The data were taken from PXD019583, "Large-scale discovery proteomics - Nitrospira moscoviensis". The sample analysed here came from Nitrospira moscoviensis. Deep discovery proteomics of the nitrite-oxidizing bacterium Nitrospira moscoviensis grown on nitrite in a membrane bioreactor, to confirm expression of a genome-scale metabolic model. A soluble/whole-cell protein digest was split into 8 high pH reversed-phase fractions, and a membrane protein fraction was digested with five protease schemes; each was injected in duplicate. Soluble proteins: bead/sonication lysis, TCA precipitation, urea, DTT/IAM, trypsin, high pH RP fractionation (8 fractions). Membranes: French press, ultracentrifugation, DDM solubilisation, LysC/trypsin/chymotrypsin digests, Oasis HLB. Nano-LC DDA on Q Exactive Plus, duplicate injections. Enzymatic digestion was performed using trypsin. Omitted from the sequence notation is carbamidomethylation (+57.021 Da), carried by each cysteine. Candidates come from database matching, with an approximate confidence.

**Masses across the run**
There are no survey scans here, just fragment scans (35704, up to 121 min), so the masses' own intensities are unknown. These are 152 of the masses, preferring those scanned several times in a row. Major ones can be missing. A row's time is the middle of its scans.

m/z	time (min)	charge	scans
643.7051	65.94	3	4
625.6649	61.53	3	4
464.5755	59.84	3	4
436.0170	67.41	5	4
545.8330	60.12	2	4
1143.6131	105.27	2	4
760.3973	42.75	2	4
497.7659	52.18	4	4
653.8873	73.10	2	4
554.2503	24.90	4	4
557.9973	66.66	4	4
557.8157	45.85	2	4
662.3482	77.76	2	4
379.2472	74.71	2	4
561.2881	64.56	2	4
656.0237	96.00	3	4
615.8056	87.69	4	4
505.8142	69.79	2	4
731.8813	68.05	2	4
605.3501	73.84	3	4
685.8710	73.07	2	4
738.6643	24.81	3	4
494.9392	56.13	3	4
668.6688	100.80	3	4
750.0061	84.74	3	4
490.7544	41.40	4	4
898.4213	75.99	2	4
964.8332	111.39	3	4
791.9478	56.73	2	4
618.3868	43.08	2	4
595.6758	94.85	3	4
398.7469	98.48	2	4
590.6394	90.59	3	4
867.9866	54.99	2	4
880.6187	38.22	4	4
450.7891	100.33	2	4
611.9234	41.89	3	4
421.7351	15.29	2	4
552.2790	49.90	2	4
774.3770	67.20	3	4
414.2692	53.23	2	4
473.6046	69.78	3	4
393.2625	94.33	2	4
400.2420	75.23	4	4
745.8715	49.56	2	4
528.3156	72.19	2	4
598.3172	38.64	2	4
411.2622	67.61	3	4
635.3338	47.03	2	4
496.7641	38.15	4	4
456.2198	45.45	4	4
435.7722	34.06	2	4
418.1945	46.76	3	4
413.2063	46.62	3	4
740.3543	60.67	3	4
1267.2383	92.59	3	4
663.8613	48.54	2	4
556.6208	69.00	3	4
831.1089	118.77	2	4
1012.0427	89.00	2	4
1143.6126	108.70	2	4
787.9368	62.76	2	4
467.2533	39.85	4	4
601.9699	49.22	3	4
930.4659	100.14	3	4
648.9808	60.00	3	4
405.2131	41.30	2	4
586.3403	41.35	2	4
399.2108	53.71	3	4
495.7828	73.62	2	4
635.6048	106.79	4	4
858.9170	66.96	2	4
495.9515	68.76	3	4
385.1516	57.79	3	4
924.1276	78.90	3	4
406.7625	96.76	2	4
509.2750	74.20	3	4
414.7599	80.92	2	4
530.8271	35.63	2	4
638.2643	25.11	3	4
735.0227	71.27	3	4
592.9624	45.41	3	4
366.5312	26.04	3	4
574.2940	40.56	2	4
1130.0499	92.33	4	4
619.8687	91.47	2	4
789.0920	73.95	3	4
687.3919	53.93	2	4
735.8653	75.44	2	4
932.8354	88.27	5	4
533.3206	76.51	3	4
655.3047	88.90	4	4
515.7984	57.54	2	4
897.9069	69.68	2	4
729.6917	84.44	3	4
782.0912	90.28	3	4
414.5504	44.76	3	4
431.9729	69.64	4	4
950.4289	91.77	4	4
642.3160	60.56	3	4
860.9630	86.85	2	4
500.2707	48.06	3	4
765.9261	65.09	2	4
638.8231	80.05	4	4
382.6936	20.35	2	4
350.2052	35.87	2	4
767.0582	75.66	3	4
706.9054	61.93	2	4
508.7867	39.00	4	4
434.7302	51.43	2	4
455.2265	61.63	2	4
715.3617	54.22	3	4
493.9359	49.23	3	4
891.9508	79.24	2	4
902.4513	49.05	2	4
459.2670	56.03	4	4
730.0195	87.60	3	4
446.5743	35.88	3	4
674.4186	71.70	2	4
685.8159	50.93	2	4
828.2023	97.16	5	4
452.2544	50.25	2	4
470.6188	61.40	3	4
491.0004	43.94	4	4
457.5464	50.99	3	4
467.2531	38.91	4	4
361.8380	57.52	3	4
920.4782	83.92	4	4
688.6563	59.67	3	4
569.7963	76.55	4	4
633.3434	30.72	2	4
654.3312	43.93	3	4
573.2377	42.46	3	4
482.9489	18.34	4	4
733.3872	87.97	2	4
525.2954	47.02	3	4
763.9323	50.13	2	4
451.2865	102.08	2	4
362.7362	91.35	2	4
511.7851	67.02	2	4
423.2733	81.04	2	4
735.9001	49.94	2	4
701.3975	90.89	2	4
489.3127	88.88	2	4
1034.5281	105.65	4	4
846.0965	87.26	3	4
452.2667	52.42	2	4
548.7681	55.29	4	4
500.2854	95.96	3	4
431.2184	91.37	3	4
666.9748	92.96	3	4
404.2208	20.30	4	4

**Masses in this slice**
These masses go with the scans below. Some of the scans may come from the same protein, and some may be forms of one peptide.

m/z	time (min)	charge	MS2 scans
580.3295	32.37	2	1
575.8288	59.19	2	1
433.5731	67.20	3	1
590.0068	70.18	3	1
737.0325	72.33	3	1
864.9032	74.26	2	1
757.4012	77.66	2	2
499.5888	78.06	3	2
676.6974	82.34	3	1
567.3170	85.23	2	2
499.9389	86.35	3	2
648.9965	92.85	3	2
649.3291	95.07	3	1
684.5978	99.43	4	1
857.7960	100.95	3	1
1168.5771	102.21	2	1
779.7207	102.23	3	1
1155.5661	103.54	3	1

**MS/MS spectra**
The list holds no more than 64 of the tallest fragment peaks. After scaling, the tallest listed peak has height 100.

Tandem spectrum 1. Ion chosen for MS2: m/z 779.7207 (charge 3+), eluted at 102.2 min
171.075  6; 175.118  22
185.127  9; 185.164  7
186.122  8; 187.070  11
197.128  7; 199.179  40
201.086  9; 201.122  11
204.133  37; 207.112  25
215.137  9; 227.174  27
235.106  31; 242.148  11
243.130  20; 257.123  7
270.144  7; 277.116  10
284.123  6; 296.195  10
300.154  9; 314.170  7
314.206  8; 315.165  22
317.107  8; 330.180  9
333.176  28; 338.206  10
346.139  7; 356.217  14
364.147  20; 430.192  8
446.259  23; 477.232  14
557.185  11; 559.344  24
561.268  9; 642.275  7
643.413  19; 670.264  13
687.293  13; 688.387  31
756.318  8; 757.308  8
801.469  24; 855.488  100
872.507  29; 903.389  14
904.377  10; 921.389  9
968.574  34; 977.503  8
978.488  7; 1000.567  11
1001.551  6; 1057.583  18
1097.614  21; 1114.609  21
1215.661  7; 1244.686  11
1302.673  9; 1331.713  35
Call: AGESDNISFISTGGGAALELLEGK isolated at M+1
Match probability: 99%
Protein: Phosphoglycerate kinase (pgk, A0A0K2G913)
Ions assigned: 204.133 y2; 333.176 y3; 446.259 y4; 559.344 y5; 688.387 y6; 801.469 y7; 872.507 y8; 1000.567 y10; 1057.583 y11; 1114.609 y12; 1215.661 y13; 1302.673 y14; 687.293 b7; 921.389 b9; 186.122 y2-H2O; 315.165 y3-H2O; 855.488 y8-NH3; 557.185 b6-NH3; 670.264 b7-NH3; 756.318 b8-H2O; 757.308 b8-NH3; 903.389 b9-H2O; 904.377 b9-NH3; 185.127 int. AL; 187.070 int. GE; 199.179 int. LL-CO; 201.122 int. IS; 207.112 int. SF-CO; 227.174 int. LL; 235.106 int. SF; 257.123 int. GGAA; 300.154 int. LEG; 314.170 int. ALE; 317.107 int. SDN; 338.206 int. LEL-H2O; 356.217 int. LEL; 430.192 int. SDNI

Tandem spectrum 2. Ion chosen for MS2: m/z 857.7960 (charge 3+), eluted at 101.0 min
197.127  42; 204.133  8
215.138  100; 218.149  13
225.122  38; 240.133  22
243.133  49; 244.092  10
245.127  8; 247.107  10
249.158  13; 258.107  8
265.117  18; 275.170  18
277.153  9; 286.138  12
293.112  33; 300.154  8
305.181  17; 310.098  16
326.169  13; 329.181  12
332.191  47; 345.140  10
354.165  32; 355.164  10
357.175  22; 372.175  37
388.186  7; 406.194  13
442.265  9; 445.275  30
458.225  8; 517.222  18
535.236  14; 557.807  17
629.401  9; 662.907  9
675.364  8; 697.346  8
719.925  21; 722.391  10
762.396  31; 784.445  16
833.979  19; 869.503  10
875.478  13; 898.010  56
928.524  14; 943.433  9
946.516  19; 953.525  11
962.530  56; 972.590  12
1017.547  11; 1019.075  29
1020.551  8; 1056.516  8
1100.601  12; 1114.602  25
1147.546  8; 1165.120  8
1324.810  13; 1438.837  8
Call: EIEYLEGAVENPVRPFVAILGGAK
Match probability: 99%
Protein: Phosphoglycerate kinase (pgk, A0A0K2G913)
Ions assigned: 218.149 y2; 275.170 y3; 332.191 y4; 445.275 y5; 629.401 y7; 972.590 y10; 1324.810 y13; 662.907 y13 2+; 1438.837 y14; 719.925 y14 2+; 784.445 y15 2+; 833.979 y16 2+; 869.503 y17 2+; 898.010 y18 2+; 962.530 y19 2+; 1019.075 y20 2+; 1100.601 y21 2+; 1165.120 y22 2+; 243.133 b2; 372.175 b3; 535.236 b4; 953.525 y19-H2O 2+; 225.122 b2-H2O; 354.165 b3-H2O; 517.222 b4-H2O; 215.138 a2; 197.127 int. PV; 244.092 int. EN; 245.127 int. PF; 249.158 int. YL-CO; 258.107 int. EGA; 265.117 int. EY-CO; 277.153 int. YL; 293.112 int. EY; 300.154 int. LEG; 357.175 int. EGAV; 388.186 int. IEY-H2O; 406.194 int. IEY

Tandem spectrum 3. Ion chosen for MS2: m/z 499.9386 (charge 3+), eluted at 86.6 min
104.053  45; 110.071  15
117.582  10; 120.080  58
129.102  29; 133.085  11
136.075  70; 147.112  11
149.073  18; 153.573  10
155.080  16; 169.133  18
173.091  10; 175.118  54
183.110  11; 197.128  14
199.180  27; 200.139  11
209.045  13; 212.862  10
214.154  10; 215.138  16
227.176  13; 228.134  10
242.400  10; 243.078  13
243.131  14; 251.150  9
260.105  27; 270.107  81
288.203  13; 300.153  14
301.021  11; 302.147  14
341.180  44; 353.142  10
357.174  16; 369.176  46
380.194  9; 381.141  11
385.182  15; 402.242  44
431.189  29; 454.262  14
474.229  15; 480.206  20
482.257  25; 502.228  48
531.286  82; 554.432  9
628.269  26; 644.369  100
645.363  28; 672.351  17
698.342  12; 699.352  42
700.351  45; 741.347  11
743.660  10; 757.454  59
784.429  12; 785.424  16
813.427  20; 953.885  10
Call: MQPGDVLLLENLR
Match probability: 99%
Protein: Phosphoglycerate kinase (pgk, A0A0K2G913)
Ions assigned: 175.118 y1; 288.203 y2; 402.242 y3; 531.286 y4; 644.369 y5; 757.454 y6; 260.105 b2; 628.269 b6; 741.347 b7; 243.078 b2-NH3; 270.107 int. PGD; 357.174 int. LEN; 369.176 int. PGDV; 482.257 int. PGDVL; 104.053 imm. M

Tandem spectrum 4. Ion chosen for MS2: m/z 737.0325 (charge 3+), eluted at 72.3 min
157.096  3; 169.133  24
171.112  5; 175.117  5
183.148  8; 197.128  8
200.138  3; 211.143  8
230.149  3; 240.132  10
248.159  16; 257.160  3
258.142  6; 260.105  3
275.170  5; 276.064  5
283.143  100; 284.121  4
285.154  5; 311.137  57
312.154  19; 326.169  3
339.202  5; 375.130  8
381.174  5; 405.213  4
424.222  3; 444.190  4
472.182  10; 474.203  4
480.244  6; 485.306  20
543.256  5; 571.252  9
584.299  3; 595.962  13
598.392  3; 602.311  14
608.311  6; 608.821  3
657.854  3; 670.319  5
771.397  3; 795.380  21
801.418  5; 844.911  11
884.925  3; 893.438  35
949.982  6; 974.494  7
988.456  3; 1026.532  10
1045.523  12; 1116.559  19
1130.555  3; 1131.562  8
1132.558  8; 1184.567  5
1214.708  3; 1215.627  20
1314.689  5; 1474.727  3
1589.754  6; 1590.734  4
Call: FYLPVDCVVAASREPGAETK
Match probability: 99%
Protein: Phosphoglycerate kinase (pgk, A0A0K2G913)
Ions assigned: 248.159 y2; 602.311 y6; 974.494 y9; 1045.523 y10; 1116.559 y11; 1215.627 y12; 608.311 y12 2+; 1314.689 y13; 657.854 y13 2+; 1474.727 y14; 1589.754 y15; 795.380 y15 2+; 844.911 y16 2+; 893.438 y17 2+; 595.962 y17 3+; 949.982 y18 2+; 311.137 b2; 424.222 b3; 230.149 y2-H2O; 584.299 y6-H2O; 884.925 y17-NH3 2+; 283.143 a2; 169.133 int. PV-CO; 171.112 int. VA; 183.148 int. LP-CO; 197.128 int. PV; 211.143 int. LP; 260.105 int. CV; 276.064 int. DC; 284.121 int. EPG; 312.154 int. PVD; 375.130 int. VDC; 472.182 int. PVDC; 474.203 int. VDCV; 571.252 int. PVDCV; 670.319 int. PVDCVV

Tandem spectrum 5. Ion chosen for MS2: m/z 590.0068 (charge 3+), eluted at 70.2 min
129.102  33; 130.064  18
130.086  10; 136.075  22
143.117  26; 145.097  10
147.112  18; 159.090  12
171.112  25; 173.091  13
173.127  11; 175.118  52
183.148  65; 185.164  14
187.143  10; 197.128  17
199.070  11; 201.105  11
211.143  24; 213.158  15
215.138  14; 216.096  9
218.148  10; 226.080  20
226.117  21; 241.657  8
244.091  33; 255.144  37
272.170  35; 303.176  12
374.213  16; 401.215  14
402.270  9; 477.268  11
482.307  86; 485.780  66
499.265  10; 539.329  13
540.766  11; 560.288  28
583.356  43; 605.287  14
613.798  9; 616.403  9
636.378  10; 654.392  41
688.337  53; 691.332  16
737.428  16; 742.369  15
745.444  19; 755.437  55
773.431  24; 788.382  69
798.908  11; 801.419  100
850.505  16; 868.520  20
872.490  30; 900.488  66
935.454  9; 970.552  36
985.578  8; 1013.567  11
Call: GYRPDVLVLTATPIPR
Match probability: 99%
Protein: ATP-dependent DNA helicase RecG (recG, A0A0K2G9Y6)
Ions assigned: 175.118 y1; 272.170 y2; 482.307 y4; 241.657 y4 2+; 583.356 y5; 654.392 y6; 755.437 y7; 868.520 y8; 688.337 b6; 801.419 b7; 401.215 b7 2+; 900.488 b8; 1013.567 b9; 255.144 y2-NH3; 636.378 y6-H2O; 737.428 y7-H2O; 850.505 y8-H2O; 773.431 a7; 872.490 a8; 985.578 a9; 145.097 int. TA-CO; 173.091 int. TA; 183.148 int. PI-CO; 185.164 int. VL-CO; 187.143 int. LT-CO; 197.128 int. LT-H2O; 211.143 int. PI; 213.158 int. VL; 215.138 int. LT; 136.075 imm. Y

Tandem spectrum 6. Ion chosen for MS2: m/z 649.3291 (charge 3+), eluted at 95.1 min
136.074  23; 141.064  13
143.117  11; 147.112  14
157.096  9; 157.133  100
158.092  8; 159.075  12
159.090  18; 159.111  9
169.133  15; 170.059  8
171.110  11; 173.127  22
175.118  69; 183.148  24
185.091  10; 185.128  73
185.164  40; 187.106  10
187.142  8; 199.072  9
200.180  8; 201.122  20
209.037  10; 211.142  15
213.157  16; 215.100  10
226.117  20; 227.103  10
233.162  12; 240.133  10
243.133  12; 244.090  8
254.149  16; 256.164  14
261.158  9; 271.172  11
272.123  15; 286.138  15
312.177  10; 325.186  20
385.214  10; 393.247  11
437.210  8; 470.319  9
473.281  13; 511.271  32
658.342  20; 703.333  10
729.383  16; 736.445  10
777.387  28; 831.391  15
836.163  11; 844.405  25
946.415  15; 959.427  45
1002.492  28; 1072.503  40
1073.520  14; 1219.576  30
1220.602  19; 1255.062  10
Call: ALASLGDVFIN(deam)DAFGAAHR
Match probability: 99%
Protein: Phosphoglycerate kinase (pgk, A0A0K2G913)
Ions assigned: 175.118 y1; 312.177 y2; 511.271 y5; 658.342 y6; 729.383 y7; 844.405 y8; 959.427 y9; 1072.503 y10; 1219.576 y11; 185.128 b2; 256.164 b3; 158.092 y1-NH3; 325.186 b4-H2O; 157.133 a2; 141.064 int. AS-H2O; 143.117 int. LG-CO; 159.075 int. AS; 171.110 int. LG; 173.127 int. SL-CO; 187.106 int. DV-CO; 201.122 int. SL; 215.100 int. DV; 233.162 int. FI-CO; 261.158 int. FI; 272.123 int. GDV; 286.138 int. LGD

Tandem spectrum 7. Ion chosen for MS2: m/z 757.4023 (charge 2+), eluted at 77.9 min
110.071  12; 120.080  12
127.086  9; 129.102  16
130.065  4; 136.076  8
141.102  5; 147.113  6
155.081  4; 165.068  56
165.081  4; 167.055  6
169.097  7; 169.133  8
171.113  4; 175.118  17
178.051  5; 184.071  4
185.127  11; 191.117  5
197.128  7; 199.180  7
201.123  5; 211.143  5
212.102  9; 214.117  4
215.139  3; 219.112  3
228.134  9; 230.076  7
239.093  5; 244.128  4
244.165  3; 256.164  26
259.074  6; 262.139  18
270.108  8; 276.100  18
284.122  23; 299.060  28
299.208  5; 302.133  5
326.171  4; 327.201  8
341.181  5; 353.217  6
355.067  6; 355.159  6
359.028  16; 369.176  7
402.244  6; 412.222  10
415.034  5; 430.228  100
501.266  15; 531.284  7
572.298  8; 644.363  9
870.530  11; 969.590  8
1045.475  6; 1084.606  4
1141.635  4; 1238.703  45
Against scan 3, the neutral mass is about 16.00 Da heavier. Recurring here: scan 3's y1, y3, y4 and y5. Shifted by that mass: that scan's b2 to 276.100.
Call: M(ox)QPGDVLLLENLR
Match probability: 99%
Protein: Phosphoglycerate kinase (pgk, A0A0K2G913)
Ions assigned: 175.118 y1; 402.244 y3; 531.284 y4; 644.363 y5; 870.530 y7; 969.590 y8; 1084.606 y9; 1141.635 y10; 1238.703 y11; 276.100 b2; 212.102 b2-CH4SO; 259.074 b2-NH3

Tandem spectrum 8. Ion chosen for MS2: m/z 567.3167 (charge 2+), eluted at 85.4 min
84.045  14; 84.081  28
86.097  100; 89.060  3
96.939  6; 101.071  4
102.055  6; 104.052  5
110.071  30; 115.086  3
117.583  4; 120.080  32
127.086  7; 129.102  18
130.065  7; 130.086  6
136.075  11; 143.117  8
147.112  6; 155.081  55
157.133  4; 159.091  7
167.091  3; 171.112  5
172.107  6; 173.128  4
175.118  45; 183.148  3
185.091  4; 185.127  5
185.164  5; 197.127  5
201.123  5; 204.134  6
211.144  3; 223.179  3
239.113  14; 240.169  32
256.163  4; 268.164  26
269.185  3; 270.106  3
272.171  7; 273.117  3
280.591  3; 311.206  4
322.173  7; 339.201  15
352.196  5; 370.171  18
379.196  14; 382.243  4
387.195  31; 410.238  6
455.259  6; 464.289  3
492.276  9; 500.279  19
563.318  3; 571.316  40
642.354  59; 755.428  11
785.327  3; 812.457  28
Call: (pyro)-QLPGLAALPDR
Match probability: 99%
Protein: Phosphoglycerate kinase (pgk, A0A0K2G913)
Ions assigned: 175.118 y1; 387.195 y3; 500.279 y4; 571.316 y5; 642.354 y6; 755.428 y7; 812.457 y8; 455.259 y9 2+; 322.173 b3; 379.196 b4; 492.276 b5; 563.318 b6; 273.117 y2-NH3; 370.171 y3-NH3; 84.045 a1; 197.127 a2; 127.086 int. PG-CO; 143.117 int. GL-CO; 155.081 int. PG; 157.133 int. LA-CO; 171.112 int. GL; 183.148 int. LP-CO; 185.127 int. LA; 211.144 int. LP; 256.163 int. LAA; 268.164 int. LPG; 339.201 int. PGLA; 410.238 int. PGLAA; 86.097 imm. L/I; 101.071 imm. Q

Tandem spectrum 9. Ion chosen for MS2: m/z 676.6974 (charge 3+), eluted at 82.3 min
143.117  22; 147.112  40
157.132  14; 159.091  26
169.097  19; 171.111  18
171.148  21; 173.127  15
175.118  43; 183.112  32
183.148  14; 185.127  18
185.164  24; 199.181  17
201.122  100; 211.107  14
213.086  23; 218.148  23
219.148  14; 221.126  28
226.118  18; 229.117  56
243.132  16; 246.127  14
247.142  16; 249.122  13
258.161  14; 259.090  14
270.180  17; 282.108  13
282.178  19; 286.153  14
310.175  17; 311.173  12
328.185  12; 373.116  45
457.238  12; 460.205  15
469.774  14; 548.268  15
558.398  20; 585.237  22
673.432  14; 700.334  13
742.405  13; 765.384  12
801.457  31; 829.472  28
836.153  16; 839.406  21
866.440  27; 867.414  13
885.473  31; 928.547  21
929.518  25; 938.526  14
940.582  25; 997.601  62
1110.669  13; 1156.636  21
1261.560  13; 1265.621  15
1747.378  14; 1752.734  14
Call: EVVFAPDCIGPAVDKLVAK
Match probability: 99%
Protein: Phosphoglycerate kinase (pgk, A0A0K2G913)
Ions assigned: 147.112 y1; 218.148 y2; 558.398 y5; 673.432 y6; 940.582 y9; 997.601 y10; 1110.669 y11; 229.117 b2; 328.185 b3; 211.107 b2-H2O; 310.175 b3-H2O; 457.238 b4-H2O; 201.122 a2; 226.118 int. GPA; 373.116 int. PDC

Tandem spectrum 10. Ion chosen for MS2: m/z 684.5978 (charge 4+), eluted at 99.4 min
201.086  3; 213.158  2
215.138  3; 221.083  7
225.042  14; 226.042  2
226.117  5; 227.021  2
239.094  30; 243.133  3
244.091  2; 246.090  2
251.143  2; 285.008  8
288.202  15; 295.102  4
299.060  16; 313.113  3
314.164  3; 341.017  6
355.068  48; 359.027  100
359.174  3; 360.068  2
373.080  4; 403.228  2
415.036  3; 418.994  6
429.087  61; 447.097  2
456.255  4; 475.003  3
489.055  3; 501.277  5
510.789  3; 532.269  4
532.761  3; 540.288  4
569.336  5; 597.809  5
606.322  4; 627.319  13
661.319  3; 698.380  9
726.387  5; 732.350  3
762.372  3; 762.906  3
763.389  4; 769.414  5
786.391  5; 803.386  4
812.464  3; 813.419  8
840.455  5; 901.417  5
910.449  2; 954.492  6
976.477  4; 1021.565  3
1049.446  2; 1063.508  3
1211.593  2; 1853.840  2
Call: RGELLEAANKELEAFSYSVSHDLR isolated at M+1
Match probability: 99%
Protein: histidine kinase (NITMOv2_0155, A0A0K2G6N8)
Ions assigned: 288.202 y2; 403.228 y3; 540.288 y4; 627.319 y5; 314.164 y5 2+; 726.387 y6; 813.419 y7; 976.477 y8; 1063.508 y9; 532.269 y9 2+; 762.372 y13 2+; 456.255 b4; 569.336 b5; 698.380 b6; 769.414 b7; 840.455 b8; 954.492 b9; 606.322 b11 2+; 762.906 b14 2+; 597.809 b11-NH3 2+; 812.464 a8

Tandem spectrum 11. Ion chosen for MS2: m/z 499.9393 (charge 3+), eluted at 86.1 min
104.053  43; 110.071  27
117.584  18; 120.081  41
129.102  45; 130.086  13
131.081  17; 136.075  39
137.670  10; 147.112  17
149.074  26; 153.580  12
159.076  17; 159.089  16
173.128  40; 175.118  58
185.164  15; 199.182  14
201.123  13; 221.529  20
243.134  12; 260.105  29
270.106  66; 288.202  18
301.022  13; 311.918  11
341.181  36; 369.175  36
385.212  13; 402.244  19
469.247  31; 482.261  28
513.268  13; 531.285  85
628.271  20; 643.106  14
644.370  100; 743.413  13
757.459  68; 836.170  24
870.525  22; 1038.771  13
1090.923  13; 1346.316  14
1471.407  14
Same precursor as scan 3 and at about the same time. Recurring here: scan 3's b2, b6, y1, y2, y3, y4, y5 and y6.
Call: MQPGDVLLLENLR
Match probability: 99%
Protein: Phosphoglycerate kinase (pgk, A0A0K2G913)
Ions assigned: 175.118 y1; 288.202 y2; 402.244 y3; 531.285 y4; 644.370 y5; 757.459 y6; 260.105 b2; 628.271 b6; 270.106 int. PGD; 369.175 int. PGDV; 482.261 int. PGDVL; 104.053 imm. M

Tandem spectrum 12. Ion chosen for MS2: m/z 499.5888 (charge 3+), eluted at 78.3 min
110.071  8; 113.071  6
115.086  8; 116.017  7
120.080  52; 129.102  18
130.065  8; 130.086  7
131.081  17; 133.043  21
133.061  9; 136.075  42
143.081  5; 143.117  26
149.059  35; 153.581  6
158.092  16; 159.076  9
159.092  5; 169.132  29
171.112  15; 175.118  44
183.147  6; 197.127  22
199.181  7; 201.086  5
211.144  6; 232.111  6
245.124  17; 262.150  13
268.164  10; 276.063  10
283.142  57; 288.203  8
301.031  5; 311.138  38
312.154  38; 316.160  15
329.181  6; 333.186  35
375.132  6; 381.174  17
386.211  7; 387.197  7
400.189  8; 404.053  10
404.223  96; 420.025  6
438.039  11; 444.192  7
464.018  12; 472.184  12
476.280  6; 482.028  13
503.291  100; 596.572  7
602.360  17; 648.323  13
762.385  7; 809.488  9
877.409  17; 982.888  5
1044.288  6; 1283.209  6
Relative to scan 4, this peptide measures about 712.33 Da lighter. The peaks in common include that scan's b2. Moved by the same mass: scan 4's y10 to 333.186 (y3 here), y11 to 404.223 (y4 here), y12 to 503.291 (y5 here), y13 to 602.360 (y6 here), y14 to 762.385 (y7 here).
Call: FYLPVDCVVAASR
Match probability: 99%
Protein: Phosphoglycerate kinase (pgk, A0A0K2G913)
Ions assigned: 175.118 y1; 262.150 y2; 333.186 y3; 404.223 y4; 503.291 y5; 602.360 y6; 762.385 y7; 877.409 y8; 311.138 b2; 158.092 y1-NH3; 245.124 y2-NH3; 316.160 y3-NH3; 386.211 y4-H2O; 387.197 y4-NH3; 283.142 a2; 115.086 int. AA-CO; 131.081 int. AS-CO; 143.081 int. AA; 143.117 int. VA-CO; 159.076 int. AS; 169.132 int. PV-CO; 171.112 int. VA; 183.147 int. LP-CO; 197.127 int. PV; 211.144 int. LP; 276.063 int. DC; 312.154 int. PVD; 329.181 int. VAAS; 375.132 int. VDC; 472.184 int. PVDC; 120.080 imm. F; 133.043 imm. C(cam); 136.075 imm. Y

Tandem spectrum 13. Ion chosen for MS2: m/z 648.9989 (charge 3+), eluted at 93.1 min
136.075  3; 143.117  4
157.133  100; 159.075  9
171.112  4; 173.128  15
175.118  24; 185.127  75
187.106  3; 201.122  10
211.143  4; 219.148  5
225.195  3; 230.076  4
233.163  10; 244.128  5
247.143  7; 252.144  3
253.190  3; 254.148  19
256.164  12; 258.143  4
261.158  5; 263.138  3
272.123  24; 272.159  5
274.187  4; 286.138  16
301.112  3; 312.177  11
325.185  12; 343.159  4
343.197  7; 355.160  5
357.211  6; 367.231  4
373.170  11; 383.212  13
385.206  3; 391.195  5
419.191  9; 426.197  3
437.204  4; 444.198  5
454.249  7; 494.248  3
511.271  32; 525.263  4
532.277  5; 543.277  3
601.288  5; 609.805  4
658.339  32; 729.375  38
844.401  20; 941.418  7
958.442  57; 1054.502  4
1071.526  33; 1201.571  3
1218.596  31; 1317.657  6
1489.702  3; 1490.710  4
Relative to scan 6, this peptide measures about 0.99 Da lighter. The peaks in common include scan 6's b2, b3, y1, y2, y5, y6, y7 and y8. Moved by the same mass: that scan's y9 to 958.442, y10 to 1071.526, y11 to 1218.596.
Call: ALASLGDVFINDAFGAAHR
Match probability: 99%
Protein: Phosphoglycerate kinase (pgk, A0A0K2G913)
Ions assigned: 175.118 y1; 312.177 y2; 383.212 y3; 454.249 y4; 511.271 y5; 658.339 y6; 729.375 y7; 844.401 y8; 958.442 y9; 1071.526 y10; 1218.596 y11; 609.805 y11 2+; 1317.657 y12; 1489.702 y14; 185.127 b2; 256.164 b3; 343.197 b4; 494.248 y5-NH3; 941.418 y9-NH3; 1054.502 y10-NH3; 1201.571 y11-NH3; 601.288 y11-NH3 2+; 325.185 b4-H2O; 157.133 a2; 143.117 int. LG-CO; 159.075 int. AS; 171.112 int. LG; 173.128 int. SL-CO; 201.122 int. SL; 219.148 int. VF-CO; 230.076 int. ND; 233.163 int. FI-CO; 247.143 int. VF; 254.148 int. LAS-H2O; 258.143 int. SLG; 261.158 int. FI; 272.123 int. GDV; 272.159 int. LAS; 286.138 int. LGD; 301.112 int. NDA; 343.159 int. IND; 373.170 int. SLGD; 385.206 int. LGDV; 419.191 int. GDVF; 1490.710 y14 isotope

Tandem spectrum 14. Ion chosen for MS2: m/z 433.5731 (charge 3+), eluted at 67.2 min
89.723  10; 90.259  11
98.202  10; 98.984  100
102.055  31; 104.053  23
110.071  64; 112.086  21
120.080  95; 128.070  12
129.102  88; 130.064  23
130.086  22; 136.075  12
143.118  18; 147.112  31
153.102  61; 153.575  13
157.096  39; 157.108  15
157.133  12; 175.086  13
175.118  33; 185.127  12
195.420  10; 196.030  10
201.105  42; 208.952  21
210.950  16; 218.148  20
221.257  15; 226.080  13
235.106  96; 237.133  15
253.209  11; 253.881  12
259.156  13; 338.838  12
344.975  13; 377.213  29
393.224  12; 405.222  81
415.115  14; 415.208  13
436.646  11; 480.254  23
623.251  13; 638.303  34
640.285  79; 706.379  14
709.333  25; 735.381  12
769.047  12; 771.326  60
Call: not identified

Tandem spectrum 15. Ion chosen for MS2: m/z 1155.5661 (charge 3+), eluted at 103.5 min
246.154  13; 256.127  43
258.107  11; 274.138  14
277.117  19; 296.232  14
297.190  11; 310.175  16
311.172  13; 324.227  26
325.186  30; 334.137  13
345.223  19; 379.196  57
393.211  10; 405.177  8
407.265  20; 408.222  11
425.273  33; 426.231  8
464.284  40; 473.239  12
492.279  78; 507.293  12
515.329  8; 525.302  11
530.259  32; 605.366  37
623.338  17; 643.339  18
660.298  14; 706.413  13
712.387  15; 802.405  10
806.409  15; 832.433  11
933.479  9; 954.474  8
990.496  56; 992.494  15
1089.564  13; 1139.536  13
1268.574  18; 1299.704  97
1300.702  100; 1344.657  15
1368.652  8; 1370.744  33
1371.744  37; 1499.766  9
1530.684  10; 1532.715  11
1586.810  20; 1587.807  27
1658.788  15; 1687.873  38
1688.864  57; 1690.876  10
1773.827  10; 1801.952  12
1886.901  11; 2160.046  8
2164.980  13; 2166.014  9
Call: TTAFEGAVPNITVNYIDKYVEGEFYLGYYK
Match probability: 90%
Protein: Uncharacterized protein (NITMOv2_1266, A0A0K2G9Z6)
Ions assigned: 310.175 y2; 473.239 y3; 530.259 y4; 643.339 y5; 806.409 y6; 1139.536 y9; 1268.574 y10; 1658.788 y13; 1773.827 y14; 1886.901 y15; 1344.657 y22 2+; 274.138 b3; 256.127 b3-H2O; 660.298 b7-H2O
Further peaks fit a co-eluting peptide: QAVPLITSEAPLVGTGMEAVVAR (2+, m/z 1155.13): 246.154 y2; 345.223 y3; 515.329 y5; 832.433 y8; 933.479 y9; 990.496 y10; 1089.564 y11; 1299.704 y13; 1370.744 y14; 1586.810 y16

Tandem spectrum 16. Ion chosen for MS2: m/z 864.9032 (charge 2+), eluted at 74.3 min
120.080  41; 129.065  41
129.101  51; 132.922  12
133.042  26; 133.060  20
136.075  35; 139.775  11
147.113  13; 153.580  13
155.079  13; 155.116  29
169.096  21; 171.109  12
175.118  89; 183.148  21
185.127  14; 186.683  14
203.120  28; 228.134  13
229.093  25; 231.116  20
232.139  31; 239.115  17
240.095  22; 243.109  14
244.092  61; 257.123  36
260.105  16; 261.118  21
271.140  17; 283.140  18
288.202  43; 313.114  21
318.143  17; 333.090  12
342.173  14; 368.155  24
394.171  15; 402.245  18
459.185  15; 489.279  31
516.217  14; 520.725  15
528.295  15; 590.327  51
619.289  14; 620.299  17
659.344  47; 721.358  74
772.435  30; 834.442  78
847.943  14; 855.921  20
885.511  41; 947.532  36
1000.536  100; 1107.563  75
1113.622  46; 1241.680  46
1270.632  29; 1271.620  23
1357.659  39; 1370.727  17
Call: GADQSYCLLMTSGIGR
Match probability: 99%
Protein: ATP-dependent DNA helicase RecG (recG, A0A0K2G9Y6)
Ions assigned: 175.118 y1; 232.139 y2; 402.245 y4; 489.279 y5; 590.327 y6; 721.358 y7; 834.442 y8; 947.532 y9; 1107.563 y10; 1270.632 y11; 1357.659 y12; 129.065 b2; 244.092 b3; 459.185 b5; 228.134 int. GIG; 133.042 imm. C(cam); 136.075 imm. Y
Further peaks fit a co-eluting peptide: VMQQQIDLLNQELR (2+, m/z 864.45): 231.116 b2; 288.202 y2; 659.344 y5; 772.435 y6; 885.511 y7; 1000.536 y8; 1113.622 y9; 1241.680 y10

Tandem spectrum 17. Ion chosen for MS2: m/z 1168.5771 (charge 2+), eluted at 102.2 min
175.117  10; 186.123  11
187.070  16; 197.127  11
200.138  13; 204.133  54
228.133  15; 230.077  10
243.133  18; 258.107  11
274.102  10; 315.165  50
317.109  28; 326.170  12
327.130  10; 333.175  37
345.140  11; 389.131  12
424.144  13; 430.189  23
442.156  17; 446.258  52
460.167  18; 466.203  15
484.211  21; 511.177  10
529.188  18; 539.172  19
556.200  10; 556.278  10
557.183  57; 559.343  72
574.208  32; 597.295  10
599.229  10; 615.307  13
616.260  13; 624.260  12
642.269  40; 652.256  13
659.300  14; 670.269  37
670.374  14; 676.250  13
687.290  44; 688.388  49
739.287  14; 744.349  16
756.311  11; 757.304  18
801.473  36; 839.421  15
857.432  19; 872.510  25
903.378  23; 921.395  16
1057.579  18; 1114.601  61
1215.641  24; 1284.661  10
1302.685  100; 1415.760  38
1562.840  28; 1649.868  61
Call: AGESDNISFISTGGGAALELLEGK
Match probability: 99%
Protein: Phosphoglycerate kinase (pgk, A0A0K2G913)
Ions assigned: 204.133 y2; 333.175 y3; 446.258 y4; 559.343 y5; 688.388 y6; 801.473 y7; 872.510 y8; 1057.579 y11; 1114.601 y12; 1215.641 y13; 1302.685 y14; 1415.760 y15; 1562.840 y16; 1649.868 y17; 258.107 b3; 345.140 b4; 460.167 b5; 574.208 b6; 687.290 b7; 921.395 b9; 186.123 y2-H2O; 315.165 y3-H2O; 670.374 y6-H2O; 1284.661 y14-H2O; 327.130 b4-H2O; 442.156 b5-H2O; 556.200 b6-H2O; 557.183 b6-NH3; 670.269 b7-NH3; 756.311 b8-H2O; 757.304 b8-NH3; 903.378 b9-H2O; 659.300 a7; 187.070 int. GE; 200.138 int. NI-CO; 228.133 int. NI; 230.077 int. DN; 243.133 int. LE; 274.102 int. GES; 317.109 int. SDN; 389.131 int. GESD; 430.189 int. SDNI

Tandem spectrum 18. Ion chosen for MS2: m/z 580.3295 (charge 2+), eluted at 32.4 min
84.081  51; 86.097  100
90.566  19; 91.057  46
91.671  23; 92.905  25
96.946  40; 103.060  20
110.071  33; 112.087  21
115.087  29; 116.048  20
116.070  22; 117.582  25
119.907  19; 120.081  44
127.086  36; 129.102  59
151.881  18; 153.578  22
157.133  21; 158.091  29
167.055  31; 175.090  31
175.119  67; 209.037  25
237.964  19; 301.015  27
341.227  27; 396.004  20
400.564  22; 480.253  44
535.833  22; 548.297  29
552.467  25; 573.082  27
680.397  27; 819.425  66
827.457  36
Call: LARPIEFASR
Match probability: 90%
Protein: ATP-dependent DNA helicase RecG (recG, A0A0K2G9Y6)
Ions assigned: 175.119 y1; 480.253 y4; 819.425 y7; 341.227 b3; 680.397 b6; 827.457 b7; 158.091 y1-NH3; 157.133 a2; 86.097 imm. L/I; 112.087 imm. R-NH3; 120.081 imm. F

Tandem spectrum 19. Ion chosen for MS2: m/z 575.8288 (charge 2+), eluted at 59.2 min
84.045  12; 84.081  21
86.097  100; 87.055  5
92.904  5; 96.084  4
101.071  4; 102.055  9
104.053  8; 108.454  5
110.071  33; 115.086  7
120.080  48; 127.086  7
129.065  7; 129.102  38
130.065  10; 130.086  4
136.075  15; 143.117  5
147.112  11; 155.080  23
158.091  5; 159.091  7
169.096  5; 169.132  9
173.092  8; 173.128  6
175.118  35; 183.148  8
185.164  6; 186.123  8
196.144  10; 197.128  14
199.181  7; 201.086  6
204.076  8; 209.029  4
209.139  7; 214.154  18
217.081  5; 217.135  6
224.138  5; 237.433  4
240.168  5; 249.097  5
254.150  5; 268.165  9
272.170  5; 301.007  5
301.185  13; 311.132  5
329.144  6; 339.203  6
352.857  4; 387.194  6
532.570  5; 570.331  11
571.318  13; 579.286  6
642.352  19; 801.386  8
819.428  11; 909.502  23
Relative to scan 8, this peptide measures about 17.02 Da heavier. Recurring here: that scan's y1, y3, y5 and y6. Shifted by that mass: scan 8's b3 to 339.203.
Call: QLPGLAALPDR
Match probability: 99%
Protein: Phosphoglycerate kinase (pgk, A0A0K2G913)
Ions assigned: 175.118 y1; 387.194 y3; 571.318 y5; 642.352 y6; 909.502 y9; 339.203 b3; 158.091 y1-NH3; 224.138 b2-H2O; 101.071 a1; 214.154 a2; 268.165 int. LPG; 84.045 imm. Q-NH3; 86.097 imm. L/I

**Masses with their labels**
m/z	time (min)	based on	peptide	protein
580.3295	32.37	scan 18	LARPIEFASR	recG
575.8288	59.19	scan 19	QLPGLAALPDR	pgk
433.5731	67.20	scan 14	unknown	-
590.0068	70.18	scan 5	GYRPDVLVLTATPIPR	recG
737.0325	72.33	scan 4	FYLPVDCVVAASREPGAETK	pgk
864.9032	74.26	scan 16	GADQSYCLLMTSGIGR	recG
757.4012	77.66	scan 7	M(ox)QPGDVLLLENLR	pgk
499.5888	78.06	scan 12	FYLPVDCVVAASR	pgk
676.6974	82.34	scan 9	EVVFAPDCIGPAVDKLVAK	pgk
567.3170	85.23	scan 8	(pyro)-QLPGLAALPDR	pgk
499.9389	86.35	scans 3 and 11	MQPGDVLLLENLR	pgk
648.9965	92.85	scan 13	ALASLGDVFINDAFGAAHR	pgk
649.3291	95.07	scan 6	ALASLGDVFIN(deam)DAFGAAHR	pgk
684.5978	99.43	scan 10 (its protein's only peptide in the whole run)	RGELLEAANKELEAFSYSVSHDLR isolated at M+1	histidine kinase (A0A0K2G6N8) (rests on one peptide)
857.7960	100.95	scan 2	EIEYLEGAVENPVRPFVAILGGAK	pgk
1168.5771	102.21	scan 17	AGESDNISFISTGGGAALELLEGK	pgk
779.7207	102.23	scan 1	AGESDNISFISTGGGAALELLEGK isolated at M+1	pgk
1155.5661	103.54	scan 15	TTAFEGAVPNITVNYIDKYVEGEFYLGYYK	Uncharacterized protein (A0A0K2G9Z6)

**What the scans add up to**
- Scans 1, 2, 3, 4, 6, 7, 8, 9, 11, 12, 13, 17 and 19: 8 peptides of Phosphoglycerate kinase (pgk, A0A0K2G913). These scans cover residues 90-121, 136-154, 178-201, 264-283 and 363-397 of its 399 residues.
- Scans 5, 16 and 18: 3 peptides of ATP-dependent DNA helicase RecG (recG, A0A0K2G9Y6). These scans cover residues 20-29, 539-554 and 709-724 of its 832 residues.